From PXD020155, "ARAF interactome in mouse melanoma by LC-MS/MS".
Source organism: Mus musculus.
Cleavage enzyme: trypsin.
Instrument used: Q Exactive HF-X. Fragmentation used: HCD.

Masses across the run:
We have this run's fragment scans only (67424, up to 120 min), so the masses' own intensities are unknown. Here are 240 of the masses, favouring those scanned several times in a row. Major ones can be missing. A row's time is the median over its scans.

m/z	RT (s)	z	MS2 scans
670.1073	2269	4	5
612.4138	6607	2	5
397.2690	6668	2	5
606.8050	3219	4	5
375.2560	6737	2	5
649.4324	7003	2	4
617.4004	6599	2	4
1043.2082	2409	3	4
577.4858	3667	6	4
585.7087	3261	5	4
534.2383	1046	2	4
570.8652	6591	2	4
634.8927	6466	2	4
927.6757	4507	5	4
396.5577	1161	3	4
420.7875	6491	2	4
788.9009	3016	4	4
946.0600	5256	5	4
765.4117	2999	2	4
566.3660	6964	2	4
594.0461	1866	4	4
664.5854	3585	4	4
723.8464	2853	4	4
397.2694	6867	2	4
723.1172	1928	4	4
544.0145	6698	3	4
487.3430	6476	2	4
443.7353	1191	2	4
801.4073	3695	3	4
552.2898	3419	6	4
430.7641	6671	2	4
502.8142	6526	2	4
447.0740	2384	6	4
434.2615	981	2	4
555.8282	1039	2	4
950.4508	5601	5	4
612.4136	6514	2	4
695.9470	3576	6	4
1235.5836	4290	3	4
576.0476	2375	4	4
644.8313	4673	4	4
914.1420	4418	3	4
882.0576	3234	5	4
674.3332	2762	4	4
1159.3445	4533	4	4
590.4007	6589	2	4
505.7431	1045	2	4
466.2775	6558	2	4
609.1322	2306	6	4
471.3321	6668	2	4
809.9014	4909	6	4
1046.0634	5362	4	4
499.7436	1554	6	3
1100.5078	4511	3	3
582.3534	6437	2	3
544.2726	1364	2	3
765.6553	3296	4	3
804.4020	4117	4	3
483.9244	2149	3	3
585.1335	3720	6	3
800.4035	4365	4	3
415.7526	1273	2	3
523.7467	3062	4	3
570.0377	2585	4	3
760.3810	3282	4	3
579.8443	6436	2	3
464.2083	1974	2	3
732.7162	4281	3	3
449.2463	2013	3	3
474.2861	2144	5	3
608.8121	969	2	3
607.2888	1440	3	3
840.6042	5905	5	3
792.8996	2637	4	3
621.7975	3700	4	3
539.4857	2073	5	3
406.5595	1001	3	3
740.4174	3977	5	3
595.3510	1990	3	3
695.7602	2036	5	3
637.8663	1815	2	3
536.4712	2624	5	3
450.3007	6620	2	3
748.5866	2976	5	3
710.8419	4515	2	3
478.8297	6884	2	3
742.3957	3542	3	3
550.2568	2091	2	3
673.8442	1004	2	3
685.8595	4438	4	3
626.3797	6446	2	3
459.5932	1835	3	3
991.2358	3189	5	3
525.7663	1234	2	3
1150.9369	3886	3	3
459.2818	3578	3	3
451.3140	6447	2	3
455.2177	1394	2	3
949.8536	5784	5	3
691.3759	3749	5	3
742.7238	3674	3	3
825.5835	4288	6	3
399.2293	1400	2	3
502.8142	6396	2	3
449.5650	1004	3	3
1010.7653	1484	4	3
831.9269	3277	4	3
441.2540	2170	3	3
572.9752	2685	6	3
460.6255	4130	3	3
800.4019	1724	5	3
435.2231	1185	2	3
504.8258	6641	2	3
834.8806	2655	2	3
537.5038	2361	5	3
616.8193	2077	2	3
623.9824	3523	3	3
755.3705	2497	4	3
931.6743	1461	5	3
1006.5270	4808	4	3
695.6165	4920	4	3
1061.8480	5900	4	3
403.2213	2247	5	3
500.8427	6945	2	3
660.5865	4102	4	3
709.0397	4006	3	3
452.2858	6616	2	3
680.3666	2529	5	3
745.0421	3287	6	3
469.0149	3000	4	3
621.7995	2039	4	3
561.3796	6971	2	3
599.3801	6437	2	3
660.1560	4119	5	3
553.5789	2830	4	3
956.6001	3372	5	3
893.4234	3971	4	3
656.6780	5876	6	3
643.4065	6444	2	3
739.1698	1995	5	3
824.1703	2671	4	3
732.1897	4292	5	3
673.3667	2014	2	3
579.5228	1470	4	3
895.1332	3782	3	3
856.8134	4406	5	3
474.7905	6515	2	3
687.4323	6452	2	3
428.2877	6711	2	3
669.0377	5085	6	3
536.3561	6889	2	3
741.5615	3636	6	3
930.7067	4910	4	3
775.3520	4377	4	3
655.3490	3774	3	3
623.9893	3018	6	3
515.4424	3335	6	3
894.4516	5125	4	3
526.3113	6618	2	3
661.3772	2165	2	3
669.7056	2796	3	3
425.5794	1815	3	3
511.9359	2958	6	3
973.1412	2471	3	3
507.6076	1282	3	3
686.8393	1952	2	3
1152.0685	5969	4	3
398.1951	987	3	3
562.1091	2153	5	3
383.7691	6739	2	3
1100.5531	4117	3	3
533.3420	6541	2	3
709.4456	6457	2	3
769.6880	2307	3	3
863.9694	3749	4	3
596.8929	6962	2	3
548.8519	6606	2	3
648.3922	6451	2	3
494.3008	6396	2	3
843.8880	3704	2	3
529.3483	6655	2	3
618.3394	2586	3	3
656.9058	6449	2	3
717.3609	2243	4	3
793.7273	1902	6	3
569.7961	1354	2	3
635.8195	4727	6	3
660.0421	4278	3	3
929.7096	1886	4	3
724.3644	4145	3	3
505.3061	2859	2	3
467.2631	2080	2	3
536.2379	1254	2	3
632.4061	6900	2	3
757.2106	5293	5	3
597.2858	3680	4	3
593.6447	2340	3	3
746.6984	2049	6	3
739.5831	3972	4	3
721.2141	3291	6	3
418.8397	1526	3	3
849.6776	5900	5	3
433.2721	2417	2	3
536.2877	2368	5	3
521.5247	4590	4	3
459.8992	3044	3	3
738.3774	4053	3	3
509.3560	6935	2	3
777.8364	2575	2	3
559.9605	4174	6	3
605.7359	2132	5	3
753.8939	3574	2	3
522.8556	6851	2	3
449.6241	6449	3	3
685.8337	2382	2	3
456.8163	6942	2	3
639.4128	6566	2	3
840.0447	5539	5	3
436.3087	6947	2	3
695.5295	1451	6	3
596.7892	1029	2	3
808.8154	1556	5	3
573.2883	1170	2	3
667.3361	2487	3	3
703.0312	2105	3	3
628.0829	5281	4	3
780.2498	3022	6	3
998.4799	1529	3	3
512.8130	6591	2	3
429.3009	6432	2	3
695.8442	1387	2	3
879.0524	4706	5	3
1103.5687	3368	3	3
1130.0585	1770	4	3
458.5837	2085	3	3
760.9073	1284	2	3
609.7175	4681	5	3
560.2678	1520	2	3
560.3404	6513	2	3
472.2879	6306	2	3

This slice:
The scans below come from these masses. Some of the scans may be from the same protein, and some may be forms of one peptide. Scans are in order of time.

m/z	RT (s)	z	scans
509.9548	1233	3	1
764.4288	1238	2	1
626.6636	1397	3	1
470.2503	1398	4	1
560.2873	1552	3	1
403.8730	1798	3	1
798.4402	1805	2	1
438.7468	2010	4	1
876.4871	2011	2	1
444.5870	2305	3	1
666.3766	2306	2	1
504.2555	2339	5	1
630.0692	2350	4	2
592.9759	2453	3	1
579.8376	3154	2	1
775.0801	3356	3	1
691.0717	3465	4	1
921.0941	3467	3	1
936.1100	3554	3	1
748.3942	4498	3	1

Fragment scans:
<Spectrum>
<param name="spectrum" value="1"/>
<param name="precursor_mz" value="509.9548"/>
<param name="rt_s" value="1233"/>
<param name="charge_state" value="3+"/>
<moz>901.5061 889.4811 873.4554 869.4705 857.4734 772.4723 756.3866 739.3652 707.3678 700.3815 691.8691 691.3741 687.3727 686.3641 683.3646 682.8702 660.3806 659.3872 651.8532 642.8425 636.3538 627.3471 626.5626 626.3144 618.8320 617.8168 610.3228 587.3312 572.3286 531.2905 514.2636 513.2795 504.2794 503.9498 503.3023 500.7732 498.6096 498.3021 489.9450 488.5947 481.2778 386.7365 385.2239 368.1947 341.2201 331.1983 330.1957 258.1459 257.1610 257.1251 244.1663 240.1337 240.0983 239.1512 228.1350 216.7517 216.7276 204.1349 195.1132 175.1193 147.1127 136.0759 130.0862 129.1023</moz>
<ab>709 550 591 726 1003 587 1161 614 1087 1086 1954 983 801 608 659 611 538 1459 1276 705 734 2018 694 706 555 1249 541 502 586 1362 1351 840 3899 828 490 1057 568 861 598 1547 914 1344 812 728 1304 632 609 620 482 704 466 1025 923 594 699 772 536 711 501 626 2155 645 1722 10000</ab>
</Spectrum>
Ions assigned: y1 +K 147.1127, y4 +QQQ 531.2905, y5 +K 659.3872, y5(2+) 330.1957, y6 +L 772.4723, y6(2+) 386.7365, y7 +E 901.5061, y9(2+) +LE 572.3286, y10(2+) +Q 636.3538, y11(2+) +Q 700.3815, b2 +KQ 257.1610, b3 +Q 385.2239, b4 +L 498.3021, b5 +E 627.3471, b6 +E 756.3866, b7 +L 869.4705, b11(2+) 691.3741, y1-H2O 129.1023, y1-NH3 130.0862, y2-NH3 258.1459, y4-H2O 513.2795, y4-NH3 514.2636, y11-NH3(2+) 691.8691, b2-H2O 239.1512, b2-NH3 240.1337, b3-NH3 368.1947, b4-NH3 481.2778, b5-NH3 610.3228, b6-NH3 739.3652, b10-NH3(2+) 618.8320, b11-NH3(2+) 682.8702, p-H2O(3+) 503.9498, p-NH3(3+) 504.2794, internal QQ 257.1251
Best candidate: KQQLEELKQQQK
Assignment confidence: very high, 99%
Source protein: Guanine nucleotide-binding protein-like 3 (Gnl3, Q8CI11)

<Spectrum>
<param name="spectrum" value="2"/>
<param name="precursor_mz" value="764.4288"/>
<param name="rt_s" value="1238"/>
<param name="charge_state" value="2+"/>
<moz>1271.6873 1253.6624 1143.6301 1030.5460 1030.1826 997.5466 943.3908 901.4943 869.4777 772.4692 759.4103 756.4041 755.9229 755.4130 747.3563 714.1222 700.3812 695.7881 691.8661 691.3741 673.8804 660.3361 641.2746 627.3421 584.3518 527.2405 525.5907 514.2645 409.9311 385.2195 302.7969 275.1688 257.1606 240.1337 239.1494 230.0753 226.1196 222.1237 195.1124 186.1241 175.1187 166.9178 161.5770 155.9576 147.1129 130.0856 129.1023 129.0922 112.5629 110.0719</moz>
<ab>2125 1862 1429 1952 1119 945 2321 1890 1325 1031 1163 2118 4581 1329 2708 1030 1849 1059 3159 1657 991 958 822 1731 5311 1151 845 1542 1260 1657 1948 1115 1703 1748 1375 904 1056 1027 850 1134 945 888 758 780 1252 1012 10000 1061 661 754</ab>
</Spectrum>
Same neutral mass as scan 1, in a different charge state and at about the same time. Recurring here: scan 1's b3, b5, b7, b11(2+), y1, y6, y7 and y11(2+).
Ions assigned: y1 +K 147.1129, y2 +Q 275.1688, y6 772.4692, y7 +E 901.4943, y8 +E 1030.5460, y9 +L 1143.6301, y10 +Q 1271.6873, y11(2+) +Q 700.3812, b2 +KQ 257.1606, b3 +Q 385.2195, b5 +LE 627.3421, b7 +EL 869.4777, b10 +KQQ 1253.6624, b11(2+) +Q 691.3741, y1-H2O 129.1023, y1-NH3 130.0856, y4-NH3 514.2645, y11-NH3(2+) 691.8661, b2-H2O 239.1494, b2-NH3 240.1337, p-H2O(2+) 755.4130, p-NH3(2+) 755.9229
Best candidate: KQQLEELKQQQK
Assignment confidence: very high, 99%
Source protein: Guanine nucleotide-binding protein-like 3 (Gnl3, Q8CI11)

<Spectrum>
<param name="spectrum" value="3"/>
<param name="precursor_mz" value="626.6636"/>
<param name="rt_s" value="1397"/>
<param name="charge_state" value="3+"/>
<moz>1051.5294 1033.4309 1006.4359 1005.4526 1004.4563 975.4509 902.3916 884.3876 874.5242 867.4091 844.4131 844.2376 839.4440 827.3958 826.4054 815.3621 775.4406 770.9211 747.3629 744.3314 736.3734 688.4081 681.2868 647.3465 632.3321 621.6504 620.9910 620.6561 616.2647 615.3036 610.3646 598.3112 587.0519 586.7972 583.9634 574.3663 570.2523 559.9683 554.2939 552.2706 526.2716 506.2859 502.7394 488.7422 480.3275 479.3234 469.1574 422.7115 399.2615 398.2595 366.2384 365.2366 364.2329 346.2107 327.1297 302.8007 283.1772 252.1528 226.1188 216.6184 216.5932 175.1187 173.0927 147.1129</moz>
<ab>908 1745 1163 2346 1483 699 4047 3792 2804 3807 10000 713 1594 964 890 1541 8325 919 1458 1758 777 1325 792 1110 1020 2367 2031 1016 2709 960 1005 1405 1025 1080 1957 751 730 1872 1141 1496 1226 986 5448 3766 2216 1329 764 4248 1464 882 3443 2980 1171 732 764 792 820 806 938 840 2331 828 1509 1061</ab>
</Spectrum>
Ions assigned: y1 +K 147.1129, y5 574.3663, y6 +N 688.4081, y7 +S 775.4406, y9(2+) +HV 506.2859, y13(2+) 770.9211, y14(2+) +H 839.4440, y14(3+) 559.9683, b6 736.3734, b7 +M 867.4091, b8 +H 1004.4563, b8(2+) 502.7394, b9(2+) +V 552.2706, a2 173.0927, p-H2O(3+) 620.6561, p-NH3(3+) 620.9910
Best candidate: AEHERLMHVSNLSRAK
Assignment confidence: very high, 99%
Source protein: Ankycorbin (Rai14, Q9EP71)
Likely co-fragmented peptide: ERNTDQASMPDNTAAQK (3+), giving y3 346.2107, b5 616.2647, y6 632.3321, y7 747.3629, b7 815.3621, y8 844.4131, b8 902.3916, y9 975.4509, b9 1033.4309

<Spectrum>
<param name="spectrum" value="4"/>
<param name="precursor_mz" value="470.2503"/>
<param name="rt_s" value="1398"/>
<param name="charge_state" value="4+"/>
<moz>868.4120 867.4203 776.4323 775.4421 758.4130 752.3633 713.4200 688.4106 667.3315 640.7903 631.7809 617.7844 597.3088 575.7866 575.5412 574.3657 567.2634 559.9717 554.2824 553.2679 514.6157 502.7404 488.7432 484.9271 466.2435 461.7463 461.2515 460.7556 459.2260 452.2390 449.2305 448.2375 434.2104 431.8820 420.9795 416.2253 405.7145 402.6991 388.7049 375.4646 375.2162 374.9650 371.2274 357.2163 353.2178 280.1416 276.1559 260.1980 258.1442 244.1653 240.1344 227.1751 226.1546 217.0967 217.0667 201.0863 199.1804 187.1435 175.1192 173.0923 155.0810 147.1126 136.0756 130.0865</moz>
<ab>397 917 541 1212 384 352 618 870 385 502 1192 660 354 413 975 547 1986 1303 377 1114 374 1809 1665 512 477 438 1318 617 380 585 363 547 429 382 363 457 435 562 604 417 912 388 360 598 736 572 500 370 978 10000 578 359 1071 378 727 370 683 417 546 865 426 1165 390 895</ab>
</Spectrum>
Same neutral mass as scan 3, at another charge and at about the same time. Shared peaks include that scan's b7, b8(2+), y1, y5, y6, y7 and y14(3+).
Ions assigned: y1 +K 147.1126, y5 574.3657, y6 +N 688.4106, y7 +S 775.4421, y14(3+) 559.9717, b2 +AE 201.0863, b7 867.4203, b7(2+) 434.2104, b8(2+) +H 502.7404, b14(3+) 554.2824, y1-NH3 130.0865, y7-NH3 758.4130, a2 173.0923
Best candidate: AEHERLMHVSNLSRAK
Assignment confidence: very high, 99%
Source protein: Ankycorbin (Rai14, Q9EP71)

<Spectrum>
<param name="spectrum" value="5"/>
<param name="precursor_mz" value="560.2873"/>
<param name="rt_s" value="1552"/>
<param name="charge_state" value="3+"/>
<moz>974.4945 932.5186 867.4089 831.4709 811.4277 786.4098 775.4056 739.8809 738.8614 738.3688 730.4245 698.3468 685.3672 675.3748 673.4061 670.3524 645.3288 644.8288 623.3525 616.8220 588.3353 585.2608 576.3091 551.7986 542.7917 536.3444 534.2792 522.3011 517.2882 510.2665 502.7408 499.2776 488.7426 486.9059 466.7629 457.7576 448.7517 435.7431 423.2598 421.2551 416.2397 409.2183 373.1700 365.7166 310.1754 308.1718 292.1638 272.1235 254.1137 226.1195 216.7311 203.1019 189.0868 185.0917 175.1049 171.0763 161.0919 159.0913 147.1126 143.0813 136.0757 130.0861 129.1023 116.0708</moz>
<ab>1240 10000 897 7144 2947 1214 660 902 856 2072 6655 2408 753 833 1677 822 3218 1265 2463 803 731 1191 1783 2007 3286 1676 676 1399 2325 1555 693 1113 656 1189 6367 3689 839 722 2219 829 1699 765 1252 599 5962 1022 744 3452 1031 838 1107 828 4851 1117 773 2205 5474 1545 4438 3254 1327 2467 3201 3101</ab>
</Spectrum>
Compared with scan 3, the neutral mass is about 199.13 Da lighter. The peaks in common include that scan's b7 and b8(2+). Shifted by that mass, divided by the ion's charge: that scan's y7 to 576.3091 (y5 here), y14(2+) to 739.8809 (y12(2+) here).
Ions assigned: y5 576.3091, y6 +V 675.3748, y12(2+) 739.8809, b7 867.4089, b8(2+) +H 502.7408
Best candidate: AEHERLMHVSNLSR
Assignment confidence: high, 90%
Source protein: Ankycorbin (Rai14, Q9EP71)
Likely co-fragmented peptide: STTTGHLIYK (2+), giving y1 147.1126, b2 189.0868, y2 310.1754, y3 423.2598, y4 536.3444, b6 585.2608, b7 698.3468, y6 730.4245, b8 811.4277, y7 831.4709, y8 932.5186, b9 974.4945

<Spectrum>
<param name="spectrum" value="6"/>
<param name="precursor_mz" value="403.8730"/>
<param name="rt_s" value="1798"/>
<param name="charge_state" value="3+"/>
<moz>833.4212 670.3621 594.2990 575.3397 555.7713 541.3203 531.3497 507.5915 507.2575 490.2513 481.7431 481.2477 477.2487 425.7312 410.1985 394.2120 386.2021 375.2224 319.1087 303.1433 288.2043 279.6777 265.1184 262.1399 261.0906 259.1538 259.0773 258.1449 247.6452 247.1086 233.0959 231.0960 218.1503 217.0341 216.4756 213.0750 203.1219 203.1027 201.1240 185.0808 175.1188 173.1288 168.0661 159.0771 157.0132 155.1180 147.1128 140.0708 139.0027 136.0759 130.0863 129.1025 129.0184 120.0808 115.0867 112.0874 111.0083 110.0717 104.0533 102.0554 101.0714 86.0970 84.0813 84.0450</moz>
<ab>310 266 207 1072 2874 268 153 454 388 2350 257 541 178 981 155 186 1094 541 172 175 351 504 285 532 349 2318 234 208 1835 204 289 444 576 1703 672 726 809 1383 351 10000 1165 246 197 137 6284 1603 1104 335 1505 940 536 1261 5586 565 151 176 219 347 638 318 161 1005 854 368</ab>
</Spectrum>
Ions assigned: y1 +R 175.1188, y2 +I 288.2043, y4(2+) +NR 279.6777, y6(2+) +YE 425.7312, y7(2+) +E 490.2513, y8(2+) +M 555.7713, y4-NH3 541.3203, y5-NH3 670.3621, y6-NH3 833.4212, y7-H2O(2+) 481.2477, y7-NH3(2+) 481.7431, a2 203.1219, imm(E-H2O) 84.0450, imm(L/I) 86.0970, imm(E) 102.0554, imm(M) 104.0533, imm(R-NH3) 112.0874, imm(Y) 136.0759
Best candidate: VMEYENRIR
Assignment confidence: very high, 99%
Source protein: Calcium uptake protein 1, mitochondrial (Micu1, Q8VCX5)

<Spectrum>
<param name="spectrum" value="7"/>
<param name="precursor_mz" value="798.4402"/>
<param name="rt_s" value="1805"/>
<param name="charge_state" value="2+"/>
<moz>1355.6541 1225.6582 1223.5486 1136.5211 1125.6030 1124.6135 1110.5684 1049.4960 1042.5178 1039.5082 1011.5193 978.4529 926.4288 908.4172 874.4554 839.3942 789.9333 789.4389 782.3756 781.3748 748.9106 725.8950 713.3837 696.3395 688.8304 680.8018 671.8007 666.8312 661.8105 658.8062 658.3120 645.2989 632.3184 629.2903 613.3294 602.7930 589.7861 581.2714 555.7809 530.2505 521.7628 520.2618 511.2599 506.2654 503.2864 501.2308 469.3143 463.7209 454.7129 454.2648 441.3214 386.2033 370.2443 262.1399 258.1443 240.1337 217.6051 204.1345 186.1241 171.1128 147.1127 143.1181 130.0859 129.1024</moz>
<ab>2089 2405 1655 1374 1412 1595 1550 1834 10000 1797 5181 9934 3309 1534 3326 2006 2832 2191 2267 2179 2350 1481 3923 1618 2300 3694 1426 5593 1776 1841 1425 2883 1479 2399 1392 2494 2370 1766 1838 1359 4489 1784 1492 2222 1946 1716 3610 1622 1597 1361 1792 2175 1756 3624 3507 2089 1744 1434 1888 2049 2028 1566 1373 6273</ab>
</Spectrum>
Ions assigned: y1 +K 147.1127, y2 +D 262.1399, y4 +LQ 503.2864, y5 +E 632.3184, y7 +NK 874.4554, y8 +H 1011.5193, y8(2+) 506.2654, y9 +L 1124.6135, y10 +T 1225.6582, y10(2+) 613.3294, y12(2+) +SL 713.3837, y13(2+) +A 748.9106, b2 +VA 171.1128, b3 +S 258.1443, y1-H2O 129.1024, y1-NH3 130.0859, b3-H2O 240.1337, b5-H2O 454.2648, a2 143.1181, p-H2O(2+) 789.4389, p-NH3(2+) 789.9333
Best candidate: VASLTLHNKELQDK
Assignment confidence: very high, 99%
Source protein: Ankycorbin (Rai14, Q9EP71)
Likely co-fragmented peptide: SSGAASSAPGGGDGVEYK (2+), giving y10 978.4529, y11 1049.4960, y12 1136.5211, y13 1223.5486

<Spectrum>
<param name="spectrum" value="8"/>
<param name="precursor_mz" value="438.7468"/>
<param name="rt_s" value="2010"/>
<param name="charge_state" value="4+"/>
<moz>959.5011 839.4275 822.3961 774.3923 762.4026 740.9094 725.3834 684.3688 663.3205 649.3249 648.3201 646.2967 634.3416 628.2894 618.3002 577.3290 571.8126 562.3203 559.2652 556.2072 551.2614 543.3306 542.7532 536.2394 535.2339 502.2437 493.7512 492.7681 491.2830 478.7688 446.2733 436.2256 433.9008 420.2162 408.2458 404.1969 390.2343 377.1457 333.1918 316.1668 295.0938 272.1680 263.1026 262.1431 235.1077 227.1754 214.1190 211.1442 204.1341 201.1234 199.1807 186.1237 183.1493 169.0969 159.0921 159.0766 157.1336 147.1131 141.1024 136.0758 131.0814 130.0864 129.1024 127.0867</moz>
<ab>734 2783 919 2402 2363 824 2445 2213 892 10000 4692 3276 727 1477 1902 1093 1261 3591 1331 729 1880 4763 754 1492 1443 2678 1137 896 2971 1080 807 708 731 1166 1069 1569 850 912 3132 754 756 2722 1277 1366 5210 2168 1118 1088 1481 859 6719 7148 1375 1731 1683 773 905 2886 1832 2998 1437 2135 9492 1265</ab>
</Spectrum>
Ions assigned: y1 +K 147.1131, y13(2+) 684.3688, y14(2+) +L 740.9094, b2 +IS 201.1234, y1-H2O 129.1024, y1-NH3 130.0864, y8-NH3(2+) 436.2256
Best candidate: ISALTGHLANKEAEVAK
Assignment confidence: high, 90%
Source protein: Ankycorbin (Rai14, Q9EP71)
Likely co-fragmented peptide: NVDFNYATKDK (3+), giving b2 214.1190, y3 390.2343, y4 491.2830, y5 562.3203, y6 725.3834, y7 839.4275

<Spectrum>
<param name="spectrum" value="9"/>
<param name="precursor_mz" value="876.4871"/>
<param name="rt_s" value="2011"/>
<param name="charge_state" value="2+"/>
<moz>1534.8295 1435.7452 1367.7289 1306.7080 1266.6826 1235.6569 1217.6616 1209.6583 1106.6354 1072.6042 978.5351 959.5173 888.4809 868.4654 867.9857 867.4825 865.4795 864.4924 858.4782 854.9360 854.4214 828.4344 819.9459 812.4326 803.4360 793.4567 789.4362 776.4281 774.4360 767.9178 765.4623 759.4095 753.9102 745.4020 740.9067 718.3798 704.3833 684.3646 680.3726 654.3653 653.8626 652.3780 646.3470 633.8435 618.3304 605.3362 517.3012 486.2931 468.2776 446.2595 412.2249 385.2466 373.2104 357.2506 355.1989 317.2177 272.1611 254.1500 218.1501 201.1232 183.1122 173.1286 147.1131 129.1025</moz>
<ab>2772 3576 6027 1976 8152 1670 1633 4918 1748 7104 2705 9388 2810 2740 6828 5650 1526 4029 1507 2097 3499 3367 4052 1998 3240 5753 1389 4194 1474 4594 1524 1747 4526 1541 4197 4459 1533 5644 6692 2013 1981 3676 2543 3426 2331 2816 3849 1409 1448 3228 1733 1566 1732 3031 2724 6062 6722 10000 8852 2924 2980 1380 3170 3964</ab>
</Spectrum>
Same neutral mass as scan 8, at another charge and at about the same time. Recurring here: that scan's b2, y1, y13(2+) and y14(2+).
Ions assigned: y1 +K 147.1131, y2 +A 218.1501, y3 +V 317.2177, y4 +E 446.2595, y5 +A 517.3012, y6 +E 646.3470, y7 +K 774.4360, y8 +N 888.4809, y9 +A 959.5173, y10 +L 1072.6042, y11 +H 1209.6583, y11(2+) 605.3362, y12 +G 1266.6826, y12(2+) 633.8435, y13 +T 1367.7289, y13(2+) 684.3646, y14(2+) +L 740.9067, y15(2+) +A 776.4281, y16(2+) +S 819.9459, b2 +IS 201.1232, b3 +A 272.1611, b4 +L 385.2466, b5 +T 486.2931, b7 +GH 680.3726, b8 +L 793.4567, b9 +A 864.4924, b10 +N 978.5351, b11 +K 1106.6354, b12 +E 1235.6569, b13 +A 1306.7080, b13(2+) 653.8626, b14 +E 1435.7452, b14(2+) 718.3798, b15 +V 1534.8295, b15(2+) 767.9178, b16(2+) +A 803.4360, y1-H2O 129.1025, b2-H2O 183.1122, b3-H2O 254.1500, b5-H2O 468.2776, b12-H2O 1217.6616, b15-NH3(2+) 759.4095, a2 173.1286, a4 357.2506, a7 652.3780, a8 765.4623, p-H2O(2+) 867.4825, p-NH3(2+) 867.9857, internal SALT 373.2104, b13(2+) 13C 654.3653
Best candidate: ISALTGHLANKEAEVAK
Assignment confidence: very high, 99%
Source protein: Ankycorbin (Rai14, Q9EP71)

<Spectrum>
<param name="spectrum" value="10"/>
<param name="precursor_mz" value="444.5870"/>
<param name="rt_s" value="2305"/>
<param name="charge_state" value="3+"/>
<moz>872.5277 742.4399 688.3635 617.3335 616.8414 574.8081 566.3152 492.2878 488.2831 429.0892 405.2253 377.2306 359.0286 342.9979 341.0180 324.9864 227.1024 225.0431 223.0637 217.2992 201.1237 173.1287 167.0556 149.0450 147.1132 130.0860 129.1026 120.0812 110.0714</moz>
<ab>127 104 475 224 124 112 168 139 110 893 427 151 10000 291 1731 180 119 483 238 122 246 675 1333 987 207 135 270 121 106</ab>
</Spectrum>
Ions assigned: y1 +K 147.1132, y8 872.5277, y10(2+) +MQ 566.3152, y11(2+) +T 616.8414, b2 +VT 201.1237, y1-H2O 129.1026, y1-NH3 130.0860, y9-NH3(2+) 492.2878, a2 173.1287
Best candidate: VTMQQVARTVAK
Assignment confidence: high, 90%
Source protein: Calcium uptake protein 1, mitochondrial (Micu1, Q8VCX5)

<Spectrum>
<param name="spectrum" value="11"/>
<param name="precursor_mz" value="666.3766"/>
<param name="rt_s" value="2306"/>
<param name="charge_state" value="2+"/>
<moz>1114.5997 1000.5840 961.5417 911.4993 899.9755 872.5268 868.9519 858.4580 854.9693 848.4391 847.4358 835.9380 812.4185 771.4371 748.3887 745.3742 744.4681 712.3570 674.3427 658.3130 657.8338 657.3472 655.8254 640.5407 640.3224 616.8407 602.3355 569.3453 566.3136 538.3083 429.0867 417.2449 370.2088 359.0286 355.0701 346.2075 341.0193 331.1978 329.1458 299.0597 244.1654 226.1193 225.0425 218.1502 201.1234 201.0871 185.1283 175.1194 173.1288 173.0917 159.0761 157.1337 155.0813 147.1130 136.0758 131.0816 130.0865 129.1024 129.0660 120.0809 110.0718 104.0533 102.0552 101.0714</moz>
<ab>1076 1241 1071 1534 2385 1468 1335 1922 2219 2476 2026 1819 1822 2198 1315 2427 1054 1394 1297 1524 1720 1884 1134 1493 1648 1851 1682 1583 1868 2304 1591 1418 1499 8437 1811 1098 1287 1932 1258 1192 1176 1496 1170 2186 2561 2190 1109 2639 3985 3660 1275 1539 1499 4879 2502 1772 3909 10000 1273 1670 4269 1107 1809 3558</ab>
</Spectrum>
Same neutral mass as scan 10, at another charge and at about the same time. Shared peaks include scan 10's b2, y1, y8, y10(2+) and y11(2+).
Ions assigned: y1 +K 147.1130, y2 +A 218.1502, y7 744.4681, y8 +Q 872.5268, y9 +Q 1000.5840, y10(2+) +M 566.3136, y11(2+) +T 616.8407, b2 +VT 201.1234, b10 1114.5997, y1-H2O 129.1024, y1-NH3 130.0865, a2 173.1288, imm(Q) 101.0714, imm(M) 104.0533
Best candidate: VTMQQVARTVAK
Assignment confidence: very high, 99%
Source protein: Calcium uptake protein 1, mitochondrial (Micu1, Q8VCX5)

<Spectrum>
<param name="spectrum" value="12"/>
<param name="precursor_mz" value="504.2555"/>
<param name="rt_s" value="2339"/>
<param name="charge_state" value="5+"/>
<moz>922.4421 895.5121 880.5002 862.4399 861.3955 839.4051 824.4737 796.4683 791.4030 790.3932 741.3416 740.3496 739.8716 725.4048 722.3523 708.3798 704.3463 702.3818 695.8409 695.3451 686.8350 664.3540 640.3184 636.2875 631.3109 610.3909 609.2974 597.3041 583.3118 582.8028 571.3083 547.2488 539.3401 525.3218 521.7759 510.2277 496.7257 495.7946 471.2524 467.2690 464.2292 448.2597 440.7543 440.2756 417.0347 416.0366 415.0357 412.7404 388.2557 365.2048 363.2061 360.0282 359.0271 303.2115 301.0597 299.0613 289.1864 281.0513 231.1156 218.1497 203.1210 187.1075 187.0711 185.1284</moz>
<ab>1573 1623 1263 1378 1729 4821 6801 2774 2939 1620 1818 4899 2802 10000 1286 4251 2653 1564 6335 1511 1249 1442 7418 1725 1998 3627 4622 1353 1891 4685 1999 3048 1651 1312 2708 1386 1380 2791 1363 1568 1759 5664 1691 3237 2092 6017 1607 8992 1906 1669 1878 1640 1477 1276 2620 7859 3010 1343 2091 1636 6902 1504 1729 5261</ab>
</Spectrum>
Ions assigned: y2 +AK 218.1497, y3 +A 289.1864, y4 +V 388.2557, y5 +H 525.3218, y8 +SAL 796.4683, y9(2+) +H 467.2690, y12(2+) +SSG 582.8028, y13(2+) +D 640.3184, y14(2+) +Q 704.3463, y15(2+) +A 739.8716, y16(2+) +T 790.3932, b2 +VM 231.1156, b8 839.4051, b17(2+) 861.3955, y13-H2O(2+) 631.3109, y14-H2O(2+) 695.3451, y14-NH3(2+) 695.8409, a2 203.1210
Best candidate: VMVTHGVDVTAQDSSGHSALHVAAK
Assignment confidence: very high, 99%
Source protein: Ankycorbin (Rai14, Q9EP71)

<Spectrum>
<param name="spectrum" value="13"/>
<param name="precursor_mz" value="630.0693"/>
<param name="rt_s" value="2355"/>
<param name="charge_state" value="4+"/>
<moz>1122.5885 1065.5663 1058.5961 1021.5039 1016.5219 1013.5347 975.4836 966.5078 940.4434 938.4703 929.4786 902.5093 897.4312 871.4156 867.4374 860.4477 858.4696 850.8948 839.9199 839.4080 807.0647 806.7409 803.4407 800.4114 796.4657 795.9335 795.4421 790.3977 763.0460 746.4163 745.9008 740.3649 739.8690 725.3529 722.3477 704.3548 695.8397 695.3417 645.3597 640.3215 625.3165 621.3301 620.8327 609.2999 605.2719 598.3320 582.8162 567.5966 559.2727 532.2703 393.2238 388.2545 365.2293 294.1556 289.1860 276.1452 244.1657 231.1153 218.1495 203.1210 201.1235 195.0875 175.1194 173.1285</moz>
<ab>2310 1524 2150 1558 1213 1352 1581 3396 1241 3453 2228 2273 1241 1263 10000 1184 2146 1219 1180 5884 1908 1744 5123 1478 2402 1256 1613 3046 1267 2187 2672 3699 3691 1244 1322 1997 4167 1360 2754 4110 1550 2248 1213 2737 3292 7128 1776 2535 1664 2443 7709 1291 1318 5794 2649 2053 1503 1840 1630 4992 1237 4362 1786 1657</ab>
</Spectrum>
The same neutral mass as scan 12, at another charge and at about the same time. Shared peaks include scan 12's y3, y4, y8, y12(2+), y13(2+), y14(2+), y15(2+) and y16(2+).
Ions assigned: y2 +AK 218.1495, y3 +A 289.1860, y4 +V 388.2545, y8 796.4657, y12(2+) 582.8162, y13(2+) +D 640.3215, y14(2+) +Q 704.3548, y15(2+) +A 739.8690, y16(2+) +T 790.3977, y17(2+) +V 839.9199, y18(2+) +D 897.4312, y20(2+) +GV 975.4836, y23(3+) +VTH 763.0460, y24(3+) +M 806.7409, b2 +VM 231.1153, b6 625.3165, b8 +VD 839.4080, b9 +V 938.4703, b19(2+) 940.4434, y2-NH3 201.1235, y14-H2O(2+) 695.3417, y14-NH3(2+) 695.8397, b10-H2O 1021.5039, a2 203.1210, y15(2+) 13C 740.3649
Best candidate: VMVTHGVDVTAQDSSGHSALHVAAK
Assignment confidence: very high, 99%
Source protein: Ankycorbin (Rai14, Q9EP71)
Likely co-fragmented peptide: HGVVPLATYM[Oxidation]R (2+), giving y1 175.1194, b2 195.0875, b3 294.1556, b4 393.2238, y7 867.4374, y8 966.5078, y9 1065.5663, y10 1122.5885

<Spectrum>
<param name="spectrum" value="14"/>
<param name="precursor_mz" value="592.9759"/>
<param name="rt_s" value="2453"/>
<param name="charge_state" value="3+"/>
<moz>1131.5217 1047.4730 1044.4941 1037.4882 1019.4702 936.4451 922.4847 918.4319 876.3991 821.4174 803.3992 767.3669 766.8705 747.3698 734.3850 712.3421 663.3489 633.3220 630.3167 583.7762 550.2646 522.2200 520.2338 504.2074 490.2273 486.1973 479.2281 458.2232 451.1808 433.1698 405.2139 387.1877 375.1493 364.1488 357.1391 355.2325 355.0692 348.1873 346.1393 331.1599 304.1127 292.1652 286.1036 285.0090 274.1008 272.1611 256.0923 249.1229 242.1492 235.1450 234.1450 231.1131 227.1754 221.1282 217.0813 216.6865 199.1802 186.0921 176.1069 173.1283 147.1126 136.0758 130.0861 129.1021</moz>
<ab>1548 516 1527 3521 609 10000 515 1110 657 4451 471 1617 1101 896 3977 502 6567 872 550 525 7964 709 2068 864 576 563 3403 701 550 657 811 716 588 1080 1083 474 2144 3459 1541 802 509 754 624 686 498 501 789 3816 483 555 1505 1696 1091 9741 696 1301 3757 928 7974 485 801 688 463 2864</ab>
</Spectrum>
Ions assigned: y1 +K 147.1126, y4 +NSG 405.2139, y5 +D 520.2338, y6 +I 633.3220, y7 +N 747.3698, y8 +E 876.3991, y10 +PA 1044.4941, y11 +S 1131.5217, y12(2+) +K 630.3167, b2 +LL 227.1754, b3 +Q 355.2325, y1-H2O 129.1021, y1-NH3 130.0861, y14-H2O(2+) 766.8705, y14-NH3(2+) 767.3669, a2 199.1802, imm(Y) 136.0758
Best candidate: LLQYKSPAENIDNSGK
Assignment confidence: very high, 99%
Source protein: Ankycorbin (Rai14, Q9EP71)
Likely co-fragmented peptide: FTDSAIAMNSK (2+), giving y2 234.1450, b2 249.1229, y3 348.1873, b3 364.1488, b4 451.1808, y4 479.2281, b5 522.2200, y5 550.2646, y6 663.3489, y7 734.3850, y8 821.4174, y9 936.4451, y10 1037.4882

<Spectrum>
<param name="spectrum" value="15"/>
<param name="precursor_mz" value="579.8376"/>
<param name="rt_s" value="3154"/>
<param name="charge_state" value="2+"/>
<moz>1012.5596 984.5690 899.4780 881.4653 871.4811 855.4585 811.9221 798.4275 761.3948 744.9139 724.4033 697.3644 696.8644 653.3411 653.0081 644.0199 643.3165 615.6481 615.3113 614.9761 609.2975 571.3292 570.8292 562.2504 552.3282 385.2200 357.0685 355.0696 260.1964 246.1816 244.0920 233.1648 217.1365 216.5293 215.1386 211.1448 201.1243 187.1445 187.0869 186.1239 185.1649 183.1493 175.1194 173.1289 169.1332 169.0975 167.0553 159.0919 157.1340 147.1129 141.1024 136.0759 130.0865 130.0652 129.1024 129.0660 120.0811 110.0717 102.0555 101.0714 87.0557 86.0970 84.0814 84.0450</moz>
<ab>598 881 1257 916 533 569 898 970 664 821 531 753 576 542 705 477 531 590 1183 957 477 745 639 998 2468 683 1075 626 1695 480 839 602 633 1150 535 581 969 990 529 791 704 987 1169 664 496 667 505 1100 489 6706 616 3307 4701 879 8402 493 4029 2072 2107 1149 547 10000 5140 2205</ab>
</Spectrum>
Ions assigned: y1 +K 147.1129, y2 +L 260.1964, b6 798.4275, b7 +T 899.4780, b8 +L 1012.5596, y1-H2O 129.1024, y1-NH3 130.0865, y6-H2O 724.4033, b7-H2O 881.4653, a2 233.1648, a7 871.4811, a8 984.5690, p-H2O(2+) 570.8292, internal TL-CO 187.1445, internal TL 215.1386, imm(K-NH3) 84.0814, imm(L/I) 86.0970, imm(F) 120.0811, imm(Y) 136.0759, p-H2O(2+) 13C 571.3292
Best candidate: IFRYFATLK
Assignment confidence: high, 90%
Source protein: Calcium uptake protein 1, mitochondrial (Micu1, Q8VCX5)

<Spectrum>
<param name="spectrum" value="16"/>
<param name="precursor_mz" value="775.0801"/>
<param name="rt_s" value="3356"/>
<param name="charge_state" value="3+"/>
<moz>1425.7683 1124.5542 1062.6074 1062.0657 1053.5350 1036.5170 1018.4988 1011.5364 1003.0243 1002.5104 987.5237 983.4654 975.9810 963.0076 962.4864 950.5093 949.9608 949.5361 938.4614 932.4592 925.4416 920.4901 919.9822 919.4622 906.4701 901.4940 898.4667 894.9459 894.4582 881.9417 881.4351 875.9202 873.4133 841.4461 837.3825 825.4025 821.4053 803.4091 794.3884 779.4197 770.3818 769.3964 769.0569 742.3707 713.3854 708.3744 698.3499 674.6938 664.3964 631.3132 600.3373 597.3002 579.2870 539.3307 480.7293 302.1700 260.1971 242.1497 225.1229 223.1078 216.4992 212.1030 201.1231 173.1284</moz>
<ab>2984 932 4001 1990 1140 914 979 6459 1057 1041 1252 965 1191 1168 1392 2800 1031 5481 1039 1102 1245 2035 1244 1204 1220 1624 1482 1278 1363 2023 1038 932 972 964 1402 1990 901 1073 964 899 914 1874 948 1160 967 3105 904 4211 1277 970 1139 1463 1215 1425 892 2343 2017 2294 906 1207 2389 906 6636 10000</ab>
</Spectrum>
Ions assigned: y2 +IK 260.1971, y5 +QYI 664.3964, y6 +D 779.4197, y8 +GL 949.5361, y9 +L 1062.6074, y10(2+) +H 600.3373, y12 +PE 1425.7683, y12(2+) 713.3854, y16(2+) 963.0076, y17(2+) +P 1011.5364, y17(3+) 674.6938, y18(2+) +T 1062.0657, y18(3+) 708.3744, b2 +SI 201.1231, b3 +T 302.1700, b8 898.4667, b10 +PE 1124.5542, b11(2+) +H 631.3132, b16(2+) 894.4582, b17(2+) +Y 975.9810, y17-NH3(2+) 1003.0243, y18-NH3(2+) 1053.5350, b8-NH3 881.4351, b15-H2O(2+) 821.4053, a2 173.1284, p-NH3(3+) 769.3964, internal PN 212.1030, internal PNEKQ 597.3002
Best candidate: SITPNEKQPEHLGLDQYIIK
Assignment confidence: very high, 99%
Source protein: Calcium uptake protein 1, mitochondrial (Micu1, Q8VCX5)

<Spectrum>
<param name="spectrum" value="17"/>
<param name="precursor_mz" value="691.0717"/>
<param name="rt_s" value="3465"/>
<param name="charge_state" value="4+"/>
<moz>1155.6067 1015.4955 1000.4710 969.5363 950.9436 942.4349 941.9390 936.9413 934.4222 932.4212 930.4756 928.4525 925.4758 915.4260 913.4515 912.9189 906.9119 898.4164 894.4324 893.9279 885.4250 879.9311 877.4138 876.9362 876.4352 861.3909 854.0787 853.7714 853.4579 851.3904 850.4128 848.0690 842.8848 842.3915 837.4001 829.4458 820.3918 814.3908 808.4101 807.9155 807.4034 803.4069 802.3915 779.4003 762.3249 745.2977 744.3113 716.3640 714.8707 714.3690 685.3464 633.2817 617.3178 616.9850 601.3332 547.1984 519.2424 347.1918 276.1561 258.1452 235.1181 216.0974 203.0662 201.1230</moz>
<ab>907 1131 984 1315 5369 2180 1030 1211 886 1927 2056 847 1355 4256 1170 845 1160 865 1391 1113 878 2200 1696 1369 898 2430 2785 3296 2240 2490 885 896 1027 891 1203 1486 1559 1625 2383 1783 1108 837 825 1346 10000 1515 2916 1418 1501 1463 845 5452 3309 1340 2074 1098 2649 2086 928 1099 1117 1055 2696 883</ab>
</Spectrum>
Ions assigned: y2 +EK 276.1561, y3 +A 347.1918, y5 +GD 519.2424, y6 +N 633.2817, y7 +E 762.3249, y8 +V 861.3909, y9 +A 932.4212, y14(2+) 779.4003, y16(2+) +ND 893.9279, b2 +SD 203.0662, b5 +TNE 547.1984, b14(2+) 851.3904, b15(2+) +Q 915.4260, b16(2+) +A 950.9436, b17(2+) +V 1000.4710, y2-H2O 258.1452, y7-H2O 744.3113, y7-NH3 745.2977, y16-NH3(2+) 885.4250, b14-H2O(2+) 842.3915, b14-NH3(2+) 842.8848, b15-NH3(2+) 906.9119, b16-H2O(2+) 941.9390, b16-NH3(2+) 942.4349, internal TN 216.0974, y16(2+) 13C 894.4324
Best candidate: SDTNEWNKNDDRLLQAVENGDAEK
Assignment confidence: very high, 99%
Source protein: Ankycorbin (Rai14, Q9EP71)

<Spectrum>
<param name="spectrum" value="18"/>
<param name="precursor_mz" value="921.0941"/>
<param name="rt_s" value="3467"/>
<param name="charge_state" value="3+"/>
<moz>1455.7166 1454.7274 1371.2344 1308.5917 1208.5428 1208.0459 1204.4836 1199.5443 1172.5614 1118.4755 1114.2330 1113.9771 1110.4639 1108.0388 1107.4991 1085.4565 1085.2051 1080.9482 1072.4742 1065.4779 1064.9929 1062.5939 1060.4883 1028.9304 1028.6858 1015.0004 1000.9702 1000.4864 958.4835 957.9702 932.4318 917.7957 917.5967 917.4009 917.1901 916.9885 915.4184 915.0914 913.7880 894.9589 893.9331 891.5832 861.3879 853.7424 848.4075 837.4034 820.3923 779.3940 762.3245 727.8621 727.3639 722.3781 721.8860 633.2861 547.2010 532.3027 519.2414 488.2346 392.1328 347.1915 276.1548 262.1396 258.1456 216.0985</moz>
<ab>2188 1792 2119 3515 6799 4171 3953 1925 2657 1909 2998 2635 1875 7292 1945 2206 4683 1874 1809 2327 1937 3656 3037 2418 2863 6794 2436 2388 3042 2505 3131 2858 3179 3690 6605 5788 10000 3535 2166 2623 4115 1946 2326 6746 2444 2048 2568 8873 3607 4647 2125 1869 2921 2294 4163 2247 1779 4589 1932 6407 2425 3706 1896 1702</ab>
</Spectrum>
Same neutral mass as scan 17, in a different charge state and at about the same time. The peaks in common include that scan's y3, y5, y6, y7, y8, y9, y14(2+) and y16(2+).
Ions assigned: y2 +EK 276.1548, y3 +A 347.1915, y5 +GD 519.2414, y6 +N 633.2861, y7 +E 762.3245, y8 +V 861.3879, y9 +A 932.4318, y10 +Q 1060.4883, y13(2+) +RLL 721.8860, y14(2+) +D 779.3940, y16(2+) +ND 893.9331, y17(2+) +K 957.9702, y18(2+) +N 1015.0004, y19(2+) +W 1108.0388, y20(2+) +E 1172.5614, y22(3+) +TN 853.7424, b5 547.2010, b10 1204.4836, b15(2+) 915.4184, b17(2+) +AV 1000.4864, b18(2+) +E 1064.9929, b21(2+) +NGD 1208.0459, y2-H2O 258.1456, b21-NH3(2+) 1199.5443, p-H2O(3+) 915.0914, internal TN 216.0985, b21(2+) 13C 1208.5428
Best candidate: SDTNEWNKNDDRLLQAVENGDAEK
Assignment confidence: very high, 99%
Source protein: Ankycorbin (Rai14, Q9EP71)

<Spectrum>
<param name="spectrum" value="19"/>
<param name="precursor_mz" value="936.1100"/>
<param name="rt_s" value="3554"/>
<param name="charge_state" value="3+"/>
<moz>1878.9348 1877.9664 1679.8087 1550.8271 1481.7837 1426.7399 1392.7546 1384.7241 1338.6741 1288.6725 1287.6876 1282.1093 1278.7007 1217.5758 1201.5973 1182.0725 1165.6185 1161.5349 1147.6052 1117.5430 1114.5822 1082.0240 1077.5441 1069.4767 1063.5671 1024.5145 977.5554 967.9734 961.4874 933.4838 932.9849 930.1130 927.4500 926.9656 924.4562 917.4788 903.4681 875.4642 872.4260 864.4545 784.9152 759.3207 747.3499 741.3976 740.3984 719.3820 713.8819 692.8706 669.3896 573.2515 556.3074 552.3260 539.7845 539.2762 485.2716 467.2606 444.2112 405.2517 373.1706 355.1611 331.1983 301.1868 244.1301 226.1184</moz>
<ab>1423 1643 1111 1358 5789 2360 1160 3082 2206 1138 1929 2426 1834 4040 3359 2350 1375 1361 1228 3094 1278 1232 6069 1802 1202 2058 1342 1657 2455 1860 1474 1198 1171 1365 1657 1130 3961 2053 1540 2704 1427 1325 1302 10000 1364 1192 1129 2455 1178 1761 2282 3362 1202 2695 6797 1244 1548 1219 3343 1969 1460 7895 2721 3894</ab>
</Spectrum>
Ions assigned: y3 +PGK 301.1868, y5 +PS 485.2716, y6 +A 556.3074, y7 +L 669.3896, y11 1114.5822, y12 +S 1201.5973, y13 +H 1338.6741, y17(2+) 924.4562, y18(2+) +S 967.9734, y19(2+) +L 1024.5145, y20(2+) +D 1082.0240, y21(2+) +A 1117.5430, y22(2+) +E 1182.0725, y23(2+) +A 1217.5758, y24(2+) +E 1282.1093, b2 +DK 244.1301, b3 +E 373.1706, b4 +A 444.2112, b5 +E 573.2515, b7 +AD 759.3207, b19(2+) 1069.4767, b21(2+) +LA 1161.5349, y5-H2O 467.2606, y6-NH3 539.2762, b2-H2O 226.1184, b3-H2O 355.1611, p-H2O(3+) 930.1130
Best candidate: DKEAEADLSFQSFHSTQTDLAPSPGK
Assignment confidence: very high, 99%
Source protein: Ankycorbin (Rai14, Q9EP71)

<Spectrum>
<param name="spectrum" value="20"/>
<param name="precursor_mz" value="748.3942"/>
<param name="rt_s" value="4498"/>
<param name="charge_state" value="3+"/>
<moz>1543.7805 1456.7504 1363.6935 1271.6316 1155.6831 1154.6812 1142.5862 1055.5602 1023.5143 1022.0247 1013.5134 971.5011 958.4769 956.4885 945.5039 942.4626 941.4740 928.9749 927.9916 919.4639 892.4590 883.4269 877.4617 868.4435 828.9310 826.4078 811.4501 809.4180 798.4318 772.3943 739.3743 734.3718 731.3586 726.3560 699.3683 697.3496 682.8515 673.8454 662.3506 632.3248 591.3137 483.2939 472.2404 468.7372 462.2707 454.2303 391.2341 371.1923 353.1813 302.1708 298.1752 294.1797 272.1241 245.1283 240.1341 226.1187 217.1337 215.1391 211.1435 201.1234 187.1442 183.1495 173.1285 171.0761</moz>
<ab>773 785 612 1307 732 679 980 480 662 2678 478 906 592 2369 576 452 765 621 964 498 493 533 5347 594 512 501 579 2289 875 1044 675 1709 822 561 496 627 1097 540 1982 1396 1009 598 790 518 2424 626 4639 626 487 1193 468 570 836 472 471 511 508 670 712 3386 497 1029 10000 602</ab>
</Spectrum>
Ions assigned: y2 +FK 294.1797, y3 +P 391.2341, y4 +A 462.2707, y5 +E 591.3137, y6 +A 662.3506, y7 +F 809.4180, y8 +F 956.4885, y9 +V 1055.5602, y10 +S 1142.5862, y11 +E 1271.6316, y13 +GK 1456.7504, y14 +S 1543.7805, y14(2+) 772.3943, y15(2+) +L 828.9310, y16(2+) +P 877.4617, y17(2+) +T 927.9916, y18(2+) +S 971.5011, y19(2+) +T 1022.0247, b2 +SI 201.1234, b3 +T 302.1708, y17-NH3(2+) 919.4639, y19-NH3(2+) 1013.5134, b4-H2O 371.1923, b5-H2O 472.2404, a2 173.1285, internal PL-CO 183.1495, internal IT-CO 187.1442, internal PL 211.1435, internal IT 215.1391, internal PF-CO 217.1337, internal PF 245.1283, internal AEA 272.1241, internal PLS 298.1752, internal PLSGK 483.2939
Best candidate: SITSTPLSGKESVFFAEAPFK
Assignment confidence: very high, 99%
Source protein: Ankycorbin (Rai14, Q9EP71)

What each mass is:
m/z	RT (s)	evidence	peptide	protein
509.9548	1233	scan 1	KQQLEELKQQQK	Gnl3
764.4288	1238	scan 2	KQQLEELKQQQK	Gnl3
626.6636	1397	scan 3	AEHERLMHVSNLSRAK	Rai14
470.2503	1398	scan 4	AEHERLMHVSNLSRAK	Rai14
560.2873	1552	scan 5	AEHERLMHVSNLSR	Rai14
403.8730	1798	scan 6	VMEYENRIR	Micu1
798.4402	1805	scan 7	VASLTLHNKELQDK	Rai14
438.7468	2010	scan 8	ISALTGHLANKEAEVAK	Rai14
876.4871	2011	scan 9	ISALTGHLANKEAEVAK	Rai14
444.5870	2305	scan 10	VTMQQVARTVAK	Micu1
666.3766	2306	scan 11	VTMQQVARTVAK	Micu1
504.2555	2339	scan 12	VMVTHGVDVTAQDSSGHSALHVAAK	Rai14
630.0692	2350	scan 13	VMVTHGVDVTAQDSSGHSALHVAAK	Rai14
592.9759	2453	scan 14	LLQYKSPAENIDNSGK	Rai14
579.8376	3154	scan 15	IFRYFATLK	Micu1
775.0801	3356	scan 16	SITPNEKQPEHLGLDQYIIK	Micu1
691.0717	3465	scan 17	SDTNEWNKNDDRLLQAVENGDAEK	Rai14
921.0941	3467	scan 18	SDTNEWNKNDDRLLQAVENGDAEK	Rai14
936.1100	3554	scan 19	DKEAEADLSFQSFHSTQTDLAPSPGK	Rai14
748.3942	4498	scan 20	SITSTPLSGKESVFFAEAPFK	Rai14

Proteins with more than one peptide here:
- Scans 3, 4, 5, 7, 8, 9, 12, 13, 14, 17, 18, 19 and 20: 9 peptides of Ankycorbin (Rai14, Q9EP71). These scans cover residues 11-34, 71-95, 105-120, 293-313, 356-369, 377-402, 678-693 and 750-766 of its 979 residues.
- Scans 6, 10, 11, 15 and 16: 4 peptides of Calcium uptake protein 1, mitochondrial (Micu1, Q8VCX5). These scans cover residues 113-121, 129-137, 157-176 and 396-407 of its 477 residues.